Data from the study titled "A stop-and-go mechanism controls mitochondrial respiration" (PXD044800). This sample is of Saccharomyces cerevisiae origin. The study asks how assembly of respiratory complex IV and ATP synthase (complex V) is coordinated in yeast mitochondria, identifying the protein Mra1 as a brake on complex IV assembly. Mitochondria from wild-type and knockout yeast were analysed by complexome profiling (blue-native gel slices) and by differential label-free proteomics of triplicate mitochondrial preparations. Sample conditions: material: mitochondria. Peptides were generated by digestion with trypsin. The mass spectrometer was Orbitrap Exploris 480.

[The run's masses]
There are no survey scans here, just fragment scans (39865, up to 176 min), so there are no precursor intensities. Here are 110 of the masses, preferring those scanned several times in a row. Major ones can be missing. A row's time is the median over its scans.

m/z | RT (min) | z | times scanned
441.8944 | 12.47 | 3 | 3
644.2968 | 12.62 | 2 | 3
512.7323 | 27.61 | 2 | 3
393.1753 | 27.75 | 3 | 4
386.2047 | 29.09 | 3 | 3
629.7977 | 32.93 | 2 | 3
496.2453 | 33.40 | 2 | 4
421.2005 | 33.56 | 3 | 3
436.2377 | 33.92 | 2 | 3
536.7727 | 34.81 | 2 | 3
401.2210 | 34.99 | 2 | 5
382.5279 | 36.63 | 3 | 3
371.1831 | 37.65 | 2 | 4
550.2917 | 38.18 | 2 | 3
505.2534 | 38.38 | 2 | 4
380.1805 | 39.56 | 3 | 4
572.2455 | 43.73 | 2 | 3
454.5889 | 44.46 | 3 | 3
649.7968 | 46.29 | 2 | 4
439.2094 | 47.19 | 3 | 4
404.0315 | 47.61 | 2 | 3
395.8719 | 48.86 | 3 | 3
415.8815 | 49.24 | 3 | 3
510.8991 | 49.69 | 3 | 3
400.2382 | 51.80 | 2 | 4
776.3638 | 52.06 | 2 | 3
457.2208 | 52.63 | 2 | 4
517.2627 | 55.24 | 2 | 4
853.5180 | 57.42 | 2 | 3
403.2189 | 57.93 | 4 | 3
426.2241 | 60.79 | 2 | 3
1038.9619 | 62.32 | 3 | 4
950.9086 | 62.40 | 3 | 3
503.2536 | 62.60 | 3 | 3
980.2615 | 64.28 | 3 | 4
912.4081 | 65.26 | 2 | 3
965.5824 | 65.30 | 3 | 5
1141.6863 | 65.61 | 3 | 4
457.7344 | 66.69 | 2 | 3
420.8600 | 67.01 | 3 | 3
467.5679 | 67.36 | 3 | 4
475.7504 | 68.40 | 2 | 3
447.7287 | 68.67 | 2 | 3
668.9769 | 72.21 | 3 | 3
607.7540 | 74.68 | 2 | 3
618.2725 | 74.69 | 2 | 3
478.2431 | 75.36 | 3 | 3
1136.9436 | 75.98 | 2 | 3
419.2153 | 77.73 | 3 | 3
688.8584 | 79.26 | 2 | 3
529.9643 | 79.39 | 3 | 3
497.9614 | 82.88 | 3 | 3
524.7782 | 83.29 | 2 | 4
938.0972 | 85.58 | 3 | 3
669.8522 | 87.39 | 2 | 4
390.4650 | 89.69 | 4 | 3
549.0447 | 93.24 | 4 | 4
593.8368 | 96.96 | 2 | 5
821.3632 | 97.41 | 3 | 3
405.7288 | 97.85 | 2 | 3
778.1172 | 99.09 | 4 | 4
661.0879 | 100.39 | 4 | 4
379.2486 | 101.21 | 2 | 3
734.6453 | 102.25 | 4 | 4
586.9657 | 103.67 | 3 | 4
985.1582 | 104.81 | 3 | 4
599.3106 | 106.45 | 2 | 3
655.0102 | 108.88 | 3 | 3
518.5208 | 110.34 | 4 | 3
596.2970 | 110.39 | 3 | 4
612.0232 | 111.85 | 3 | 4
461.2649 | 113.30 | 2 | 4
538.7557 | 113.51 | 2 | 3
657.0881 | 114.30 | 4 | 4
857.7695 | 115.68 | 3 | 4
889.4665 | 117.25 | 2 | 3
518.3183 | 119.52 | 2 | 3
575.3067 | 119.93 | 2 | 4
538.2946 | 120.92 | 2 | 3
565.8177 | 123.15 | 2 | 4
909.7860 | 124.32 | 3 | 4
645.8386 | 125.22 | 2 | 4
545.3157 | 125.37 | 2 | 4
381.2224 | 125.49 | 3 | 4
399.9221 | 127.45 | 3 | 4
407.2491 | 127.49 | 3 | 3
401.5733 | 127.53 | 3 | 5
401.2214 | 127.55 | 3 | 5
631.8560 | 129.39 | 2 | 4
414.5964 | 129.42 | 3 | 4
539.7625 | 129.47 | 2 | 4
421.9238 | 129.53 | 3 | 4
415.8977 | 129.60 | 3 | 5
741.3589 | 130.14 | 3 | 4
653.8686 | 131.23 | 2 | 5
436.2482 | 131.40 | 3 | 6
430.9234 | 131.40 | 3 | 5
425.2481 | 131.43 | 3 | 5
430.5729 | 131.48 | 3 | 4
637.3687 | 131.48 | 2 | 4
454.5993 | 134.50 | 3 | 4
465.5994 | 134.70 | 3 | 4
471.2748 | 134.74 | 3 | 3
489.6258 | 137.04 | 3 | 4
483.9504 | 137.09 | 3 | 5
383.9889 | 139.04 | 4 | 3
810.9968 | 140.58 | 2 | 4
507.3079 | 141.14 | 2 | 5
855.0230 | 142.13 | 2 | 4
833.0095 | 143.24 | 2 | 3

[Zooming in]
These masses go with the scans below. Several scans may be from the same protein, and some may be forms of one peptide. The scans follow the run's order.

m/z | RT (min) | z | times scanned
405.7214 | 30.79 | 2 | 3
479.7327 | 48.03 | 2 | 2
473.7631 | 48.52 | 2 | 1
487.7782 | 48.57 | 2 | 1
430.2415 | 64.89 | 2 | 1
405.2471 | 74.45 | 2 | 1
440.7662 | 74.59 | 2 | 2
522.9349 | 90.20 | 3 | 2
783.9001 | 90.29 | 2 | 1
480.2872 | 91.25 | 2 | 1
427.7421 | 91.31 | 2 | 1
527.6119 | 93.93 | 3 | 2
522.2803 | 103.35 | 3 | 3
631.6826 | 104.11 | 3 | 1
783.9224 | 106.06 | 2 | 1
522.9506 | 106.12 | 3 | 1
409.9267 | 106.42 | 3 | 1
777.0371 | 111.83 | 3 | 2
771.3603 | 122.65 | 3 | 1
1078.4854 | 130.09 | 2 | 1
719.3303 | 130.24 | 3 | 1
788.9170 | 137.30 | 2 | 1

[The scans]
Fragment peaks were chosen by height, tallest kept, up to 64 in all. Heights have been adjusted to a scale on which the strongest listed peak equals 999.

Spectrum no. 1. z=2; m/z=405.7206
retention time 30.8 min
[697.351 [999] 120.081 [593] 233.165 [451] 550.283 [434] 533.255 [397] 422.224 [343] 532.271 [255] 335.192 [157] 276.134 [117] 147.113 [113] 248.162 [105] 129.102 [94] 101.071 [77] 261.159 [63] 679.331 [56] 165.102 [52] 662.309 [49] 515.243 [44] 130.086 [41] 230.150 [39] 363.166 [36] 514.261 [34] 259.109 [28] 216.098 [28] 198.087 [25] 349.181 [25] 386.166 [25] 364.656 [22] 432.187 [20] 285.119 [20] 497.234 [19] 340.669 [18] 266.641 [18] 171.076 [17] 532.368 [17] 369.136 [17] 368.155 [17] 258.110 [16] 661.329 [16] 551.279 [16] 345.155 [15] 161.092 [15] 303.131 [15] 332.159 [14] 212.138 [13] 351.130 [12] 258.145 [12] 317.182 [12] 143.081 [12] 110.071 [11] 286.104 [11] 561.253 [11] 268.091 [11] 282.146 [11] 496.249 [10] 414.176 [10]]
Assigned peaks: immonium Q 101.071; immonium F 120.081; y1-H2O 129.102; y1-NH3 130.086; y1 147.113; internal QS-H2O 198.087; internal QS 216.098; y2-H2O 230.150; a2 233.165; y2 248.162; b2 261.159; y5-H2O++ 266.641; internal FQ 276.134; internal QSS-H2O 285.119; internal QSS 303.131; y3-H2O 317.182; y3 335.192; y6-NH3++ 340.669; internal FQS-H2O 345.155; y6++ 349.181; internal FQS 363.166; y4 422.224; y5-H2O 532.271; y5-NH3 533.255; y5 550.283; y6 697.351
Match: IFQSSTK
Estimated confidence: 0.99
Not ruled out: n/a
Protein: Cytochrome c oxidase subunit 7, mitochondrial (COX7, P10174)

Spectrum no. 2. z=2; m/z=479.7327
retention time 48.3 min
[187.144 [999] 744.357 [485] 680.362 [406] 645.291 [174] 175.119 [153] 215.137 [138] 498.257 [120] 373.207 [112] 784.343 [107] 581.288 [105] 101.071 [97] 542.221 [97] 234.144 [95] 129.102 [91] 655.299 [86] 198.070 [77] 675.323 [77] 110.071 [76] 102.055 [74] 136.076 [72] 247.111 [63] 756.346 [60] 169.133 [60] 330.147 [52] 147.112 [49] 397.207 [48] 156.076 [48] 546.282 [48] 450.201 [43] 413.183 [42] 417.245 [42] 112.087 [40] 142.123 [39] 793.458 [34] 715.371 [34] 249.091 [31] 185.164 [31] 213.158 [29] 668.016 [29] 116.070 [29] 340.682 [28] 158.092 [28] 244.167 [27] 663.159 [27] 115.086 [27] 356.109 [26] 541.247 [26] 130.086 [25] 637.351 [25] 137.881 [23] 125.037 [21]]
Assigned peaks: none
Match: no peptide assigned

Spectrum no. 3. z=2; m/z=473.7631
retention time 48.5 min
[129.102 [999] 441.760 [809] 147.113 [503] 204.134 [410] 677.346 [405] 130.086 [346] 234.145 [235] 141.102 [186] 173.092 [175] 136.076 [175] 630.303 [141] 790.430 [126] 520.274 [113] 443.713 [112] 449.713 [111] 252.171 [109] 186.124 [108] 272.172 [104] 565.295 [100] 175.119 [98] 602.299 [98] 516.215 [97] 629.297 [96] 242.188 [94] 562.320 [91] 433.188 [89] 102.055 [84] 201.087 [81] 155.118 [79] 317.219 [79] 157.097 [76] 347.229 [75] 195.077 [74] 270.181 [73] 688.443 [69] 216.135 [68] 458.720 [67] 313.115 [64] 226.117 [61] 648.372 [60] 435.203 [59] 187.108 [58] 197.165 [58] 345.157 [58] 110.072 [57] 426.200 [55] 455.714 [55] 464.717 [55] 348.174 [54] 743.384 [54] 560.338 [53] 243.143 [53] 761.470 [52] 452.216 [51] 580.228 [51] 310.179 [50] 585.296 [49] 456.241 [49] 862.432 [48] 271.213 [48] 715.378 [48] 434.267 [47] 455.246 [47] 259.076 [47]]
Assigned peaks: a1 129.102; y1-NH3 130.086; y1 147.113; b1 157.097; y2-H2O 216.135; y2 234.145; a2 242.188; b2-H2O 252.171; b2 270.181; y3 347.229; y5 562.320; y6 677.346; y7 790.430
Match: (fo)-KIDQSLSK
Estimated confidence: 0.85
Not ruled out: K(fo)IDQSLSK (prob. 0.05)
Protein: Small ribosomal subunit protein bS18m (RSM18, P40033)

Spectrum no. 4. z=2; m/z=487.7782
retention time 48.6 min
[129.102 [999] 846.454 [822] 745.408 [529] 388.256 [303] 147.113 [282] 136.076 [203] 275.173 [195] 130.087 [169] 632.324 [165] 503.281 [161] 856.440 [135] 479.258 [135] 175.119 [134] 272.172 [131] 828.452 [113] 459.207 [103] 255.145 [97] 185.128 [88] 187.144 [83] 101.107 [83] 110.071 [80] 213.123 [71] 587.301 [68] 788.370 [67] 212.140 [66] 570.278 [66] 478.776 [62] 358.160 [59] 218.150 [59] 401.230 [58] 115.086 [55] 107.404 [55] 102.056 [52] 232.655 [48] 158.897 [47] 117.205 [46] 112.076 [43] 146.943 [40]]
Assigned peaks: a1 101.107; immonium E 102.056; y1-H2O 129.102; y1-NH3 130.087; y1 147.113; b2-H2O 212.140; b2-NH3 213.123; y2 218.150; y3 275.173; internal LED 358.160; y4 388.256; internal TLED 459.207; parent-H2O++ 478.776; y5 503.281; b5-NH3 570.278; b5 587.301; y6 632.324; y7 745.408; b8 828.452; y8 846.454
Match: KTLEDLGAK
Estimated confidence: 0.99
Not ruled out: n/a
Protein: Large ribosomal subunit protein bL12m (MNP1, P53163)

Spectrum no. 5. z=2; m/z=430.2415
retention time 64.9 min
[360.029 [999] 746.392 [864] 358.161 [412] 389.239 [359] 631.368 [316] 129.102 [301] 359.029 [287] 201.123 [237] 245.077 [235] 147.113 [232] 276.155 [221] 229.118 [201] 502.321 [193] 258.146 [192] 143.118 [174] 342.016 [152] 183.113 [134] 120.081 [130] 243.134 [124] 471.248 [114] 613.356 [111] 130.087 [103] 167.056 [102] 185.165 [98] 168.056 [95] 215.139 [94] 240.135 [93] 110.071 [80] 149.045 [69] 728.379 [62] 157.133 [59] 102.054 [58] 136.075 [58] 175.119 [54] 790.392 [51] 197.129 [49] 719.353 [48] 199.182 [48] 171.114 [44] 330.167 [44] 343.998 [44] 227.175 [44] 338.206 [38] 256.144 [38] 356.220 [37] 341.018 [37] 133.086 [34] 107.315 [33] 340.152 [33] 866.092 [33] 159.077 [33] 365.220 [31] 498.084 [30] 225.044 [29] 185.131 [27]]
Assigned peaks: immonium E 102.054; y1-H2O 129.102; y1-NH3 130.087; y1 147.113; internal IL-CO 199.182; a2 201.123; internal EI-CO 215.139; internal IL 227.175; b2 229.118; internal EI 243.134; internal DE 245.077; y2-H2O 258.146; y2 276.155; a3 330.167; internal EIL-H2O 338.206; b3-H2O 340.152; internal EIL 356.220; b3 358.161; y3 389.239; b4 471.248; y4 502.321; y5-H2O 613.356; y5 631.368; y6-H2O 728.379; y6 746.392
Match: LDEILEK
Estimated confidence: 0.99
Not ruled out: n/a
Protein: Peroxisome assembly protein 12 (PEX12, Q04370)

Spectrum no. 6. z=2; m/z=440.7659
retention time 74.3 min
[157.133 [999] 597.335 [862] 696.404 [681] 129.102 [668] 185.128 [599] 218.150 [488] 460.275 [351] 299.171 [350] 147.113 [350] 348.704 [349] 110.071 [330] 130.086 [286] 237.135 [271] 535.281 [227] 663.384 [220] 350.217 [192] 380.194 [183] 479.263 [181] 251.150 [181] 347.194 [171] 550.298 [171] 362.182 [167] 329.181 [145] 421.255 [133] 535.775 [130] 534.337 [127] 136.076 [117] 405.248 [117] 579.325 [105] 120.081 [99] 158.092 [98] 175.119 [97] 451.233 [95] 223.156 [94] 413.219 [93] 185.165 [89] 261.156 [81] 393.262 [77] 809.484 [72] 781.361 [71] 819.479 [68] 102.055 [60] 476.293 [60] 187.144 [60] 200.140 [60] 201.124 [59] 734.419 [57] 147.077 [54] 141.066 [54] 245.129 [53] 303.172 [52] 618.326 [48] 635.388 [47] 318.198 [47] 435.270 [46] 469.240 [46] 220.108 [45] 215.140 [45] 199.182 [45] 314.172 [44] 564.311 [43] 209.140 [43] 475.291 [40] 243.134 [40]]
Assigned peaks: immonium E 102.055; immonium H 110.071; y1-H2O 129.102; y1-NH3 130.086; y1 147.113; a2 157.133; b2 185.128; y2-H2O 200.140; y2-NH3 201.124; internal VH-CO 209.140; internal LE-CO 215.140; y2 218.150; internal HL-CO 223.156; internal VH 237.135; internal LE 243.134; internal HL 251.150; y5++ 299.171; internal LEA 314.172; y3-H2O 329.181; y3 347.194; y6++ 348.704; internal LVH 350.217; internal HLE-H2O 362.182; internal HLE 380.194; a4 393.262; y7++ 405.248; b4 421.255; internal HLEA 451.233; y4 460.275; internal VHLE 479.263; b5 534.337; y5-H2O 579.325; y5 597.335; a6 635.388; b6 663.384; y6 696.404; b7 734.419; y7 809.484
Match: ALVHLEAK
Estimated confidence: 0.99
Not ruled out: n/a
Protein: Mitochondrial import inner membrane translocase subunit TIM21 (TIM21, P53220)

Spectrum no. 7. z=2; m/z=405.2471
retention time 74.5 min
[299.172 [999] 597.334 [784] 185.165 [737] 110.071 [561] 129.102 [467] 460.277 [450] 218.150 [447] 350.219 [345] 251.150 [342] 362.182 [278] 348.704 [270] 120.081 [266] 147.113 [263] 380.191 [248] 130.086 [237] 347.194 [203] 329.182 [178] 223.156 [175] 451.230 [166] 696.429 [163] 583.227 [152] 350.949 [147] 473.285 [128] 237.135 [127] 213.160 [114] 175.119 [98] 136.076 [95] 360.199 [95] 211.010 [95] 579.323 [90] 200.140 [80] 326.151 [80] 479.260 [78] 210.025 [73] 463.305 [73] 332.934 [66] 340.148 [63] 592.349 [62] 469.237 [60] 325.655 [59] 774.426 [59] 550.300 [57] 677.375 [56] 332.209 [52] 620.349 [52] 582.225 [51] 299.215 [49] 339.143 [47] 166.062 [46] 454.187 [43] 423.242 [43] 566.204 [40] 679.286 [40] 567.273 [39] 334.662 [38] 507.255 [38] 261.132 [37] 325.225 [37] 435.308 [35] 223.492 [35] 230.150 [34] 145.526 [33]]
Compared with scan 6, the neutral mass is about 71.04 Da lighter. Recurring here: that scan's y1, y2, y3, y4, y5, y5++ and y6++. Moved by the same mass: that scan's b4 to 350.219 (b3 here), b5 to 463.305 (b4 here), b6 to 592.349 (b5 here).
Assigned peaks: immonium H 110.071; y1-H2O 129.102; y1-NH3 130.086; y1 147.113; a2 185.165; y2-H2O 200.140; b2 213.160; y2 218.150; internal HL-CO 223.156; internal VH 237.135; internal HL 251.150; y5++ 299.172; y3-H2O 329.182; b3-H2O 332.209; y3 347.194; y6++ 348.704; b3 350.219; internal HLE-H2O 362.182; internal HLE 380.191; a4 435.308; internal HLEA 451.230; y4 460.277; b4 463.305; internal VHLE 479.260; y5-H2O 579.323; b5 592.349; y5 597.334
Match: LVHLEAK
Estimated confidence: 0.99
Not ruled out: n/a
Protein: Mitochondrial import inner membrane translocase subunit TIM21 (TIM21, P53220)

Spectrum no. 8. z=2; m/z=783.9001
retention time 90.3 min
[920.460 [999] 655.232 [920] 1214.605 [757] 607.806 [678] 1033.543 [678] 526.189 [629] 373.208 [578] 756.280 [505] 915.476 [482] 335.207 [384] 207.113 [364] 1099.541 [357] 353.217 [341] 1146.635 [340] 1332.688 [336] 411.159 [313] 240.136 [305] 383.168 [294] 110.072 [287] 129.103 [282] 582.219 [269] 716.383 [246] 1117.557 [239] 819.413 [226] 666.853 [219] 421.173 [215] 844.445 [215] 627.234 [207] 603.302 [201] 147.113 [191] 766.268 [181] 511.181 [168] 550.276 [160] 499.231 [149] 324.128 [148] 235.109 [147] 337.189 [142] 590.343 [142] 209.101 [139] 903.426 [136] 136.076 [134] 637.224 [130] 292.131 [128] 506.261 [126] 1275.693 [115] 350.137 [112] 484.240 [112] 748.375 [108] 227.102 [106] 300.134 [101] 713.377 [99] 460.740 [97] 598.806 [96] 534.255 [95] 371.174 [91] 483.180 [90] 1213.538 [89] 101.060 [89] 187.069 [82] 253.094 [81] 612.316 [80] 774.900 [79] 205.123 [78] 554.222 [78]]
Assigned peaks: immonium Y 136.076; a2 207.113; b2 235.109; b3 292.131; internal YGE 350.137; b4 421.173; y7++ 460.740; a5 506.261; b5 534.255; y4 590.343; y11++ 666.853; b7 748.375; parent-H2O++ 774.900; y6 819.413; y7-NH3 903.426; y7 920.460; y8 1033.543; y9 1146.635; y10 1275.693; y11 1332.688
Match: AYGELITNDKWTR
Estimated confidence: 0.99
Not ruled out: n/a
Protein: Mitochondrial import inner membrane translocase subunit TIM21 (TIM21, P53220)

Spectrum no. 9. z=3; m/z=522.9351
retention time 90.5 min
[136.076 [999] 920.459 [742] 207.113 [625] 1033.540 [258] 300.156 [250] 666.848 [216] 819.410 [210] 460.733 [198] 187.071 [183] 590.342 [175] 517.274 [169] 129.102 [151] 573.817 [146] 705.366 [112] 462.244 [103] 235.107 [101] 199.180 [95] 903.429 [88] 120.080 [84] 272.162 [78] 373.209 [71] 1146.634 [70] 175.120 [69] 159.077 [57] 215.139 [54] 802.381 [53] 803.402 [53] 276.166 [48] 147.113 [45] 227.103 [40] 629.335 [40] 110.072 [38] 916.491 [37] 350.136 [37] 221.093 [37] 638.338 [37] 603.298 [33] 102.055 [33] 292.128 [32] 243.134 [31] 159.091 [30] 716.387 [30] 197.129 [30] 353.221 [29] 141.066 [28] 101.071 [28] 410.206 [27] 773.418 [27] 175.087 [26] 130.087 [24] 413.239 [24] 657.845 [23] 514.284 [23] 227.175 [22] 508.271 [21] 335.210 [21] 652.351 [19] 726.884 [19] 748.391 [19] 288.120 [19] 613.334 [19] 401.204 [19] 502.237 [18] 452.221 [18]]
Same neutral mass as scan 8, in a different charge state and at about the same time. The peaks in common include scan 8's b7, y4, y6, y7, y7++, y8, y9 and y11++.
Assigned peaks: immonium E 102.055; immonium Y 136.076; internal GE-CO 159.077; immonium W 159.091; y1 175.120; internal GE 187.071; internal IT-H2O 197.129; internal LI-CO 199.180; a2 207.113; internal IT 215.139; internal YG 221.093; internal LI 227.175; b2 235.107; internal EL 243.134; y2 276.166; b3 292.128; internal GEL 300.156; internal YGE 350.136; y6-H2O++ 401.204; y6++ 410.206; internal GELI 413.239; y7-NH3++ 452.221; y7++ 460.733; y3 462.244; y8-H2O++ 508.271; y8++ 517.274; y9++ 573.817; y4 590.342; b6-H2O 629.335; y10++ 638.338; y11-H2O++ 657.845; y11++ 666.848; y5 705.366; b7 748.391; y6-NH3 802.381; y6 819.410; y7-NH3 903.429; y7 920.459; y8 1033.540; y9 1146.634
Match: AYGELITNDKWTR
Estimated confidence: 0.99
Not ruled out: n/a
Protein: Mitochondrial import inner membrane translocase subunit TIM21 (TIM21, P53220)

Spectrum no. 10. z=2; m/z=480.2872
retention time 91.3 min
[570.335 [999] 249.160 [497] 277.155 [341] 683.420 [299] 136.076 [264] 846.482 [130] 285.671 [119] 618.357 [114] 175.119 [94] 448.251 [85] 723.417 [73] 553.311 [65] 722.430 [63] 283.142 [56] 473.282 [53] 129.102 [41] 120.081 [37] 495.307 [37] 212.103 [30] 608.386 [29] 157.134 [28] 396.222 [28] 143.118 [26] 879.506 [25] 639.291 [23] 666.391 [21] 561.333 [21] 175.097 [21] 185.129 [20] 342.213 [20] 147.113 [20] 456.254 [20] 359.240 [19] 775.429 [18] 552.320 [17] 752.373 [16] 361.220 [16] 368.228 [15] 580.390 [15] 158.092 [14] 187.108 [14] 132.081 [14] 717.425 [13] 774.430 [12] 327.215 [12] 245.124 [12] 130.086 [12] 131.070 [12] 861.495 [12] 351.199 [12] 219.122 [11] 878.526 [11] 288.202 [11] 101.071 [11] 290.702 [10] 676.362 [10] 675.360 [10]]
Assigned peaks: immonium Y 136.076; internal AI-CO 157.134; y1-NH3 158.092; y1 175.119; internal AI 185.129; internal PN 212.103; a2 249.160; b2 277.155; internal PNA 283.142; y5++ 285.671; y2 288.202; y6++ 342.213; y3 359.240; internal IPNA 396.222; y4-NH3 456.254; y4 473.282; y5-NH3 553.311; y5 570.335; y6-NH3 666.391; y6 683.420; y7 846.482
Match: LYIPNAIR
Estimated confidence: 0.99
Not ruled out: n/a
Protein: Cytochrome c oxidase subunit 7, mitochondrial (COX7, P10174)

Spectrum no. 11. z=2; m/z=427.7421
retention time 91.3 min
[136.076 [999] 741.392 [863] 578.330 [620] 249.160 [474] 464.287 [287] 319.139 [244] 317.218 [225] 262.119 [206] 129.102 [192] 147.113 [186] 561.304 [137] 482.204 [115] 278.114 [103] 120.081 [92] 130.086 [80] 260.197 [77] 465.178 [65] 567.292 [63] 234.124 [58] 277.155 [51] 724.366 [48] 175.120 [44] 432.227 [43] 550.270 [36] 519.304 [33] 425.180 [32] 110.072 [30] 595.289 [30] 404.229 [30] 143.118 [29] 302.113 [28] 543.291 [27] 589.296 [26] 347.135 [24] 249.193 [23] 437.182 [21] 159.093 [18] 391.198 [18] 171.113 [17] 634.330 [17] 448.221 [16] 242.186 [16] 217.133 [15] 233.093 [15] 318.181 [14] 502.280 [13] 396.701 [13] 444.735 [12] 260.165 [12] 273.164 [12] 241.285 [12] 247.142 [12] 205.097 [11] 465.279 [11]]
Assigned peaks: immonium F 120.081; y1-H2O 129.102; y1-NH3 130.086; immonium Y 136.076; internal GI-CO 143.118; y1 147.113; internal GI 171.113; internal FG 205.097; internal NF-CO 234.124; y2-H2O 242.186; a2 249.160; y2 260.197; internal NF 262.119; b2 277.155; internal YN 278.114; y3 317.218; internal FGI 318.181; internal NFG 319.139; b3 391.198; internal YNF 425.180; internal NFGI 432.227; y4 464.287; internal YNFG 482.204; y5-NH3 561.304; a5 567.292; y5 578.330; b5 595.289; y6-NH3 724.366; y6 741.392
Match: LYNFGIK
Estimated confidence: 0.99
Not ruled out: n/a
Protein: Small ribosomal subunit protein bS18m (RSM18, P40033)

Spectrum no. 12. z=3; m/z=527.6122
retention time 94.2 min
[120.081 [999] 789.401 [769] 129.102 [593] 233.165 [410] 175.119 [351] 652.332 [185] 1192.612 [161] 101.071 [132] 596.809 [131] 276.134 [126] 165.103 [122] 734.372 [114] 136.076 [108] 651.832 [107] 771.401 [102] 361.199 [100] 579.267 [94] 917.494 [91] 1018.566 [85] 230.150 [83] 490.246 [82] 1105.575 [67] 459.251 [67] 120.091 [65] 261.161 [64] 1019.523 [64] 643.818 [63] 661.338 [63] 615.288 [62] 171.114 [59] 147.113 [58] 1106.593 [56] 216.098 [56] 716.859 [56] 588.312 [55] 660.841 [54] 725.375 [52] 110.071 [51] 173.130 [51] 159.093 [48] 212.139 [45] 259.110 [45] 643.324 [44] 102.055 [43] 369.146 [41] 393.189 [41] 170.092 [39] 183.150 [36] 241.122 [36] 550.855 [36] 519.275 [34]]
Assigned peaks: immonium Q 101.071; immonium F 120.081; immonium W 159.093; y1 175.119; internal TK-H2O 212.139; internal QS 216.098; internal TK 230.150; a2 233.165; b2 261.161; internal FQ 276.134; y2 393.189; y6++ 459.251; y3 579.267; y9++ 596.809; internal PLWW(diox) 615.288; y10-H2O++ 651.832; y10-NH3++ 652.332; y10++ 660.841; y10++ M+1 661.338; y11-H2O++ 725.375; y11++ 734.372; y5 789.401; y6 917.494; y7 1018.566; y8 1105.575; y9 1192.612
Match: IFQSSTKPLWW(diox)R
Estimated confidence: 0.45
Not ruled out: IFQSSTKPLW(diox)WR (prob. 0.45)
Protein: Cytochrome c oxidase subunit 7, mitochondrial (COX7, P10174)

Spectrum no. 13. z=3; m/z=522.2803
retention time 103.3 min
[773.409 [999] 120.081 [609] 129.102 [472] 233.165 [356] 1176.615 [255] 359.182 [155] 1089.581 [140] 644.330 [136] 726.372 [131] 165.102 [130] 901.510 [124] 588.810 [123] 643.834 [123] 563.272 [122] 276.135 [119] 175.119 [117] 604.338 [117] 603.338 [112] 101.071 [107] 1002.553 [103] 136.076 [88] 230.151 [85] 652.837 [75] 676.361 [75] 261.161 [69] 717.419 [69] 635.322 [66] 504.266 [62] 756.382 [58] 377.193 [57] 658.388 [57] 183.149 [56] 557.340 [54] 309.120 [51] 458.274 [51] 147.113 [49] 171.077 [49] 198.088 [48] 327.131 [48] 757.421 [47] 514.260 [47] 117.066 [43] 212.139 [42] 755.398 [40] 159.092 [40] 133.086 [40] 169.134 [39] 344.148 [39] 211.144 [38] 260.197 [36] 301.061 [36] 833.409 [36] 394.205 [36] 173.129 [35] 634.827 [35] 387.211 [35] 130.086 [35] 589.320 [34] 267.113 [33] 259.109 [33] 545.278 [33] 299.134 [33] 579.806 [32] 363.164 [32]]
Relative to scan 1, the neutral mass is about 754.39 Da heavier. Recurring here: scan 1's b2. Shifted by that mass, divided by the ion's charge: that scan's y1 to 901.510 (y6 here), y3 to 1089.581 (y8 here), y4 to 1176.615 (y9 here), y6++ to 726.372 (y11++ here).
Assigned peaks: immonium Q 101.071; immonium F 120.081; immonium W 159.092; y1 175.119; internal PL-CO 183.149; internal PL 211.144; internal TK-H2O 212.139; internal TK 230.151; a2 233.165; b2 261.161; internal FQ 276.135; y2-H2O 359.182; internal FQS 363.164; y2 377.193; y5++ 387.211; b5-H2O 545.278; b5 563.272; y9-H2O++ 579.806; y9++ 588.810; y10-H2O++ 643.834; y10-NH3++ 644.330; y10++ 652.837; y4 676.361; y11++ 726.372; y5-NH3 756.382; y5 773.409; y6 901.510; b9 1002.553; y8 1089.581; y9 1176.615
Match: IFQSSTKPLWW(ox)R
Estimated confidence: 0.90
Not ruled out: n/a
Protein: Cytochrome c oxidase subunit 7, mitochondrial (COX7, P10174)

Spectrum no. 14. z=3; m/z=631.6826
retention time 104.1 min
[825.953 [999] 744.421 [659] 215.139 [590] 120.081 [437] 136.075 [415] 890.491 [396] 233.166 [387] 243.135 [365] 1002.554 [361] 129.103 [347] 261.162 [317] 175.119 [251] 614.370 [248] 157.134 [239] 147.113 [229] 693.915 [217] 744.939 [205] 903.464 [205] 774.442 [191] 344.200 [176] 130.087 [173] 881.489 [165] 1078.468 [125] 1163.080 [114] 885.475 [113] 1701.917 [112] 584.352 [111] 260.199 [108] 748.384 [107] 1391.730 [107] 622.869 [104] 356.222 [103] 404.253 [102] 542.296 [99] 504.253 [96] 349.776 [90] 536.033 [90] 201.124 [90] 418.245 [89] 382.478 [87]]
Assigned peaks: y1-H2O 129.103; y1-NH3 130.087; immonium Y 136.075; y1 147.113; internal TV 201.124; a2 215.139; b2 243.135; y2 260.199; y4 404.253; y13++ 693.915; y14++ 744.421; y15++ 825.953; y16-H2O++ 881.489; y16++ 890.491
Match: IEYTTVRPLSSELSGLK
Estimated confidence: 0.90
Not ruled out: n/a
Protein: Peroxisome assembly protein 12 (PEX12, Q04370)

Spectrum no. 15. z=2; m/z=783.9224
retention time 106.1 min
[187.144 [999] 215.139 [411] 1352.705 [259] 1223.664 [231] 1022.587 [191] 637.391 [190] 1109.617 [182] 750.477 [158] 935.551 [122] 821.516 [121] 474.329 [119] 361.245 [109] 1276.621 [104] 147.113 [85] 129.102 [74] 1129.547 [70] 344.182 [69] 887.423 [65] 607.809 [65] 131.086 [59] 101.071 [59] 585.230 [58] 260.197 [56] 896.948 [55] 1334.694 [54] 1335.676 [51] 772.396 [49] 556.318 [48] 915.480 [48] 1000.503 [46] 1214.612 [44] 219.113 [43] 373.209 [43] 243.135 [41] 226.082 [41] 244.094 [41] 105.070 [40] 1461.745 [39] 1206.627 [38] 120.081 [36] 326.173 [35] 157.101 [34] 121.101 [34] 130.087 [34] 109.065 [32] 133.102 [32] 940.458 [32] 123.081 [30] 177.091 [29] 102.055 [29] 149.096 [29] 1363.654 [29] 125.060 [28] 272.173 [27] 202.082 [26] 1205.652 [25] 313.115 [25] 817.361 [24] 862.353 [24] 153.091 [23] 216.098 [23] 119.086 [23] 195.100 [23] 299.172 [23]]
Assigned peaks: immonium E 102.055; y1-H2O 129.102; y1-NH3 130.087; y1 147.113; a2 187.144; internal NS 202.082; b2 215.139; internal EN-CO 216.098; internal EN-H2O 226.082; internal LE 243.135; internal EN 244.094; y2 260.197; internal NAL 299.172; b3-H2O 326.173; b3 344.182; y3 361.245; y4 474.329; y5 637.391; y6 750.477; b8 817.361; y7 821.516; y8 935.551; y9 1022.587; y10 1109.617; y11-H2O 1205.652; y11-NH3 1206.627; y11 1223.664; y12-H2O 1334.694; y12-NH3 1335.676; y12 1352.705
Match: TLENSSNALYLTLK
Estimated confidence: 0.99
Not ruled out: n/a
Protein: Large ribosomal subunit protein uL10m (MRPL11, P36521)

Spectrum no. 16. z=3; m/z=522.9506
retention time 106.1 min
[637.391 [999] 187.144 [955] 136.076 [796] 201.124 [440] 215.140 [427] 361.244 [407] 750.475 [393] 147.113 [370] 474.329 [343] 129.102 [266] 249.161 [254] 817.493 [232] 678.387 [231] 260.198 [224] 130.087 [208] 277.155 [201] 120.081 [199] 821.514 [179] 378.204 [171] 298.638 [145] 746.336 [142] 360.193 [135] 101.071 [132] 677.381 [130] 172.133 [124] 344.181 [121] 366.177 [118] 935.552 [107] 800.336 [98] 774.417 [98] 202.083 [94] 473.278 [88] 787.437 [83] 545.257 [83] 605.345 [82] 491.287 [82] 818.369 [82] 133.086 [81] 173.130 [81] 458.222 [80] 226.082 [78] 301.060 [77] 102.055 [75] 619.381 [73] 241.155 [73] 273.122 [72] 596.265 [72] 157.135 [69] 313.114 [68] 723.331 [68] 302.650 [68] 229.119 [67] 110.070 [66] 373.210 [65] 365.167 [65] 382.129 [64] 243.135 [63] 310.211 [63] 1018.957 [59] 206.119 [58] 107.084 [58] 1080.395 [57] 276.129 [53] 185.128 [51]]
The same neutral mass as scan 15, in a different charge state and at about the same time. Shared peaks include that scan's y1, y2, y3, y4, y5, y6, y7 and y8.
Assigned peaks: immonium E 102.055; y1-H2O 129.102; y1-NH3 130.087; immonium Y 136.076; y1 147.113; internal AL-CO 157.135; internal AL 185.128; a2 187.144; internal NS 202.083; b2 215.140; internal LE 243.135; internal LY-CO 249.161; y2 260.198; internal LY 277.155; b3 344.181; internal YLT-H2O 360.193; y3 361.244; internal YLT 378.204; b4 458.222; y4 474.329; internal LYLT 491.287; b5 545.257; y5-H2O 619.381; y5 637.391; b7 746.336; y6 750.475; b8-NH3 800.336; y7 821.514; y8 935.552
Match: TLENSSNALYLTLK
Estimated confidence: 0.99
Not ruled out: n/a
Protein: Large ribosomal subunit protein uL10m (MRPL11, P36521)

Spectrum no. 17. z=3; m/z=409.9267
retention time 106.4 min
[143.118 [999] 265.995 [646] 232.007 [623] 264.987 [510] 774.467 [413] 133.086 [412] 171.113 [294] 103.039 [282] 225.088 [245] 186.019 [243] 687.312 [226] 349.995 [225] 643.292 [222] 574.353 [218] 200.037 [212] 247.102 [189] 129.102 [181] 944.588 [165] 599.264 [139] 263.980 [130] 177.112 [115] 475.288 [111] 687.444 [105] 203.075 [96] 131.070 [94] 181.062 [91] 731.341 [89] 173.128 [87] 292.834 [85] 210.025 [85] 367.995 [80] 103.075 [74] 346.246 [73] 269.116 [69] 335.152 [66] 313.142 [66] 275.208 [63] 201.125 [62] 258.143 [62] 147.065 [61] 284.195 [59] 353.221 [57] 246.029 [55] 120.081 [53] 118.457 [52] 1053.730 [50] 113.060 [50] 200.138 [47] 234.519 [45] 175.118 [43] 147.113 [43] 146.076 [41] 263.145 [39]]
Assigned peaks: y1-H2O 129.102; a2 143.118; y1 147.113; b2 171.113; internal GLS 258.143; y2 275.208; b3 284.195; y3 346.246; y4 475.288; y5 574.353; y6 687.444; y7 774.467; y9 944.588
Match: GLLGLSLVEAKK
Estimated confidence: 0.99
Not ruled out: n/a
Protein: Large ribosomal subunit protein bL12m (MNP1, P53163)

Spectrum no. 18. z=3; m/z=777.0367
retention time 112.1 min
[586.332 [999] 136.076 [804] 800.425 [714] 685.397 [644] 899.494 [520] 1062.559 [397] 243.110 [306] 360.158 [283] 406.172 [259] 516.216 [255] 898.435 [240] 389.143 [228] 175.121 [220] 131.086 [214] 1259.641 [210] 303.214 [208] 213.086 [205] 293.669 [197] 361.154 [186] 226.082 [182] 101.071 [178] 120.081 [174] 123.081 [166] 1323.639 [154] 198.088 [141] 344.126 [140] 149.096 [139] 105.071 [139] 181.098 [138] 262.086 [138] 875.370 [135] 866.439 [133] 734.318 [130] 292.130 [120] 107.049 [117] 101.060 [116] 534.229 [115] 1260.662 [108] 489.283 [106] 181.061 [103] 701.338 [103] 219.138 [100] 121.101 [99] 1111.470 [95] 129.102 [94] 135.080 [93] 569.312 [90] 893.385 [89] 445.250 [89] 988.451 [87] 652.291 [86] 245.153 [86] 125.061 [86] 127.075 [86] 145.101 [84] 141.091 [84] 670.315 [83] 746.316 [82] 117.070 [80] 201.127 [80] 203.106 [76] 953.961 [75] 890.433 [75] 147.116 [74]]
Assigned peaks: a1 101.071; immonium F 120.081; immonium Y 136.076; y1 175.121; internal PD 213.086; b2-NH3 226.082; b2 243.110; internal NM(ox) 262.086; internal YQ 292.130; y5++ 293.669; y2 303.214; internal PDF 360.158; b3-NH3 389.143; b3 406.172; y4 489.283; b4-H2O 516.216; b4 534.229; y5-NH3 569.312; y5 586.332; y6 685.397; internal PDFINM(ox) 734.318; b6 746.316; y7 800.425; y15-CH4SO++ 866.439; b7-H2O 875.370; b7 893.385; y15++ 898.435; y8 899.494; y16-NH3++ 953.961; b8-H2O 988.451; y9 1062.559; y11-CH4SO 1259.641; y11 1323.639
Match: QNYQPDFINM(ox)YVDVPGEKR
Estimated confidence: 0.99
Not ruled out: n/a
Protein: Mitochondrial import inner membrane translocase subunit TIM21 (TIM21, P53220)

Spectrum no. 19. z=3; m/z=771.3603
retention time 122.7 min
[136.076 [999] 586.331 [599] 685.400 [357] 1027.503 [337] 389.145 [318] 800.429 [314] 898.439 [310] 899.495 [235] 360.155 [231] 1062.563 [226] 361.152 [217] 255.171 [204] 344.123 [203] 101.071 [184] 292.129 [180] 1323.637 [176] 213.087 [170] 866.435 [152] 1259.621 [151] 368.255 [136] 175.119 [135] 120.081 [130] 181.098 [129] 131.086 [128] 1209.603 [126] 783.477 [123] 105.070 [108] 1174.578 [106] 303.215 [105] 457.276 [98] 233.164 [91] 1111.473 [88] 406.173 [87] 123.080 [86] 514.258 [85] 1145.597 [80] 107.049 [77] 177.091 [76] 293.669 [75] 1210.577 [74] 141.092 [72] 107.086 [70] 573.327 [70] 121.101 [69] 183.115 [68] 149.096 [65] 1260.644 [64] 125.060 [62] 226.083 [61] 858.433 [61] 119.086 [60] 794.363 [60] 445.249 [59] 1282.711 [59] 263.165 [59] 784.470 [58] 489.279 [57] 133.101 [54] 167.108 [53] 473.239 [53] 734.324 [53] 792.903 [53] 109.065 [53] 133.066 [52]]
Against scan 18, this peptide measures about 17.03 Da lighter. The peaks in common include scan 18's y5, y5++, y6, y7, y8, y9, y11 and y15++. Shifted by that mass: scan 18's b2 to 226.083, b3 to 389.145.
Assigned peaks: immonium Q 101.071; immonium F 120.081; immonium Y 136.076; y1 175.119; internal PD 213.087; b2 226.083; internal YQ 292.129; y5++ 293.669; y2 303.215; internal PDF 360.155; a3 361.152; b3 389.145; internal NYQ 406.173; internal PDFI 473.239; y4 489.279; y5 586.331; y6 685.400; internal PDFINM(ox) 734.324; y7 800.429; y15-CH4SO++ 866.435; y15++ 898.439; y8 899.495; y9 1062.563; y10-CH4SO 1145.597; y10 1209.603; y11 1323.637
Match: (pyro)-QNYQPDFINM(ox)YVDVPGEKR
Estimated confidence: 0.99
Not ruled out: n/a
Protein: Mitochondrial import inner membrane translocase subunit TIM21 (TIM21, P53220)

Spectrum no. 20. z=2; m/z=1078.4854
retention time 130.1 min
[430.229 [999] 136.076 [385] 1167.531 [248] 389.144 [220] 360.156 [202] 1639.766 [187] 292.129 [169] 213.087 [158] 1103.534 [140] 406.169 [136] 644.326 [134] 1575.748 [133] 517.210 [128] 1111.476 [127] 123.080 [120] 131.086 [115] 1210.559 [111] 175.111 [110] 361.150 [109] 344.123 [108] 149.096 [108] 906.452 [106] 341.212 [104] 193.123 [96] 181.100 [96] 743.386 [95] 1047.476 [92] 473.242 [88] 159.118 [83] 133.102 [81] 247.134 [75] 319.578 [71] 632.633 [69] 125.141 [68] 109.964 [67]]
Against scan 19, this peptide measures about 156.10 Da lighter. Recurring here: that scan's b3. Shifted by that mass: scan 19's y5 to 430.229 (y4 here), y7 to 644.326 (y6 here), y8 to 743.386 (y7 here), y9 to 906.452 (y8 here), y11 to 1167.531 (y10 here).
Assigned peaks: immonium Y 136.076; internal PD 213.087; internal YQ 292.129; internal PDF 360.156; a3 361.150; b3 389.144; internal NYQ 406.169; y4 430.229; internal PDFI 473.242; b4 517.210; y6 644.326; y7 743.386; y8 906.452; y10-CH4SO 1103.534; y10 1167.531; y14 1639.766
Match: (pyro)-QNYQPDFINM(ox)YVDVPGEK
Estimated confidence: 0.90
Not ruled out: n/a
Protein: Mitochondrial import inner membrane translocase subunit TIM21 (TIM21, P53220)

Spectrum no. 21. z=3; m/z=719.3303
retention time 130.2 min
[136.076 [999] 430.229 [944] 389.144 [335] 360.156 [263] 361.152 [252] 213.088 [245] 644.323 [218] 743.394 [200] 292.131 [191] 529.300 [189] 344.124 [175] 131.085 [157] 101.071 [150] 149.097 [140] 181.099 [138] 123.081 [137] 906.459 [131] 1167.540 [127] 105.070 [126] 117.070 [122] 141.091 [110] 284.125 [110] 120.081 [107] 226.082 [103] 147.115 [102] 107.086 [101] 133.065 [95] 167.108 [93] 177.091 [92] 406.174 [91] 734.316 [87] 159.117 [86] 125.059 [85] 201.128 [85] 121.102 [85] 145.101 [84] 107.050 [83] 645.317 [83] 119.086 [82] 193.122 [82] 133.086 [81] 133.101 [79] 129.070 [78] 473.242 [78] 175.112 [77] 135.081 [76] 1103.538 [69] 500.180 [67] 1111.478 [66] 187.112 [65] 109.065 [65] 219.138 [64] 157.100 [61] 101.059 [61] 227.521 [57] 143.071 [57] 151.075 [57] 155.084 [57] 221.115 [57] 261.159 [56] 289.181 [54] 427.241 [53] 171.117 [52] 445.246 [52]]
The same neutral mass as scan 20, at another charge and at about the same time. The peaks in common include that scan's b3, y4, y6, y7, y8 and y10.
Assigned peaks: immonium Q 101.071; immonium F 120.081; immonium Y 136.076; y1 147.115; internal PG 155.084; internal PD 213.088; b2 226.082; internal FI 261.159; internal PGE 284.125; internal YQ 292.131; internal PDF 360.156; a3 361.152; b3 389.144; internal NYQ 406.174; y4 430.229; internal PDFI 473.242; b4-NH3 500.180; y5 529.300; y6 644.323; internal PDFINM(ox) 734.316; y7 743.394; y8 906.459; y10-CH4SO 1103.538; y10 1167.540
Match: (pyro)-QNYQPDFINM(ox)YVDVPGEK
Estimated confidence: 0.90
Not ruled out: n/a
Protein: Mitochondrial import inner membrane translocase subunit TIM21 (TIM21, P53220)

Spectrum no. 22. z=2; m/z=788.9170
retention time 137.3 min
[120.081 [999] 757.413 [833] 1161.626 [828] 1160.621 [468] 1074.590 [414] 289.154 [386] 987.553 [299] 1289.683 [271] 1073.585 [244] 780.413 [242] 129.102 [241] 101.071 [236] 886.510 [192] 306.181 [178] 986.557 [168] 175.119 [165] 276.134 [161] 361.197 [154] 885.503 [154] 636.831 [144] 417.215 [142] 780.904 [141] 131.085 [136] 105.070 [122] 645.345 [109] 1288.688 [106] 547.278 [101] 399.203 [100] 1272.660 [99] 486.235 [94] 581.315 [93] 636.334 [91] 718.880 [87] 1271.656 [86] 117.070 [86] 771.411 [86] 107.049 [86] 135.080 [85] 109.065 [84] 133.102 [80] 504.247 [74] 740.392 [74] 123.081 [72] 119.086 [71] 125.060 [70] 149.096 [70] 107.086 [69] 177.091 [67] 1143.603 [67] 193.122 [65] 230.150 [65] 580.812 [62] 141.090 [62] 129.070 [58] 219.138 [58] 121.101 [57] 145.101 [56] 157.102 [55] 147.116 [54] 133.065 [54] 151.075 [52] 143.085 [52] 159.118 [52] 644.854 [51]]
Assigned peaks: immonium Q 101.071; immonium F 120.081; y1 175.119; internal TK 230.150; internal FQ 276.134; b2 289.154; y2 361.197; b3-H2O 399.203; b3 417.215; b4-H2O 486.235; b4 504.247; y3 547.278; y9++ 580.812; y10-NH3++ 636.334; y10++ 644.854; y5-NH3 740.392; y5 757.413; parent-NH3++ 780.413; y6 885.503; y7 986.557; y8 1073.585; y9-NH3 1143.603; y9 1160.621; y10-NH3 1271.656; y10-NH3 M+1 1272.660; y10 1288.688
Match: (fo)-IFQSSTKPLWWR
Estimated confidence: 0.80
Not ruled out: something else (prob. 0.20)
Protein: Cytochrome c oxidase subunit 7, mitochondrial (COX7, P10174), if the peptide is right

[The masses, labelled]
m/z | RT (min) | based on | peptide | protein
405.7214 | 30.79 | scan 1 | IFQSSTK | COX7
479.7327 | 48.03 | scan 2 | unknown | -
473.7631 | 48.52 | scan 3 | (fo)-KIDQSLSK (site uncertain) | RSM18
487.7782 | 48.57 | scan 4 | KTLEDLGAK | MNP1
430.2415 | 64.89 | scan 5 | LDEILEK | PEX12
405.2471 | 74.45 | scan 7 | LVHLEAK | TIM21
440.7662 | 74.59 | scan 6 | ALVHLEAK | TIM21
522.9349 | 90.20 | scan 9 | AYGELITNDKWTR | TIM21
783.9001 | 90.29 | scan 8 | AYGELITNDKWTR | TIM21
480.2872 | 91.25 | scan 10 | LYIPNAIR | COX7
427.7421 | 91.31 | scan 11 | LYNFGIK | RSM18
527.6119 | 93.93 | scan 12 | IFQSSTKPLWW(diox)R (site uncertain) | COX7
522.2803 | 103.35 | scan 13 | IFQSSTKPLWW(ox)R | COX7
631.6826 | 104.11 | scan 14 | IEYTTVRPLSSELSGLK | PEX12
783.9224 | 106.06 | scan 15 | TLENSSNALYLTLK | MRPL11
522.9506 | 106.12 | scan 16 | TLENSSNALYLTLK | MRPL11
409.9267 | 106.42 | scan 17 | GLLGLSLVEAKK | MNP1
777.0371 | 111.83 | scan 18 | QNYQPDFINM(ox)YVDVPGEKR | TIM21
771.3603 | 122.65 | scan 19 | (pyro)-QNYQPDFINM(ox)YVDVPGEKR | TIM21
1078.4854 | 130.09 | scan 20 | (pyro)-QNYQPDFINM(ox)YVDVPGEK | TIM21
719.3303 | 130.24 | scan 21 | (pyro)-QNYQPDFINM(ox)YVDVPGEK | TIM21
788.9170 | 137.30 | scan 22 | (fo)-IFQSSTKPLWWR (uncertain) | COX7, if the peptide is right

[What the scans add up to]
- Scans 1, 10, 12 and 13: 3 peptides of Cytochrome c oxidase subunit 7, mitochondrial (COX7, P10174). These scans cover residues 11-22 and 46-53 of its 60 residues. Scan 22 may belong here too.
- Scans 3 and 11: 2 peptides of Small ribosomal subunit protein bS18m (RSM18, P40033). These scans cover residues 17-23 and 40-47 of its 138 residues.
- Scans 4 and 17: 2 peptides of Large ribosomal subunit protein bL12m (MNP1, P53163). These scans cover residues 148-159 and 182-190 of its 194 residues.
- Scans 5 and 14: 2 peptides of Peroxisome assembly protein 12 (PEX12, Q04370). These scans cover residues 157-163 and 223-239 of its 399 residues.
- Scans 6, 7, 8, 9, 18, 19, 20 and 21: 5 peptides of Mitochondrial import inner membrane translocase subunit TIM21 (TIM21, P53220). These scans cover residues 140-152, 183-190 and 194-212 of its 239 residues.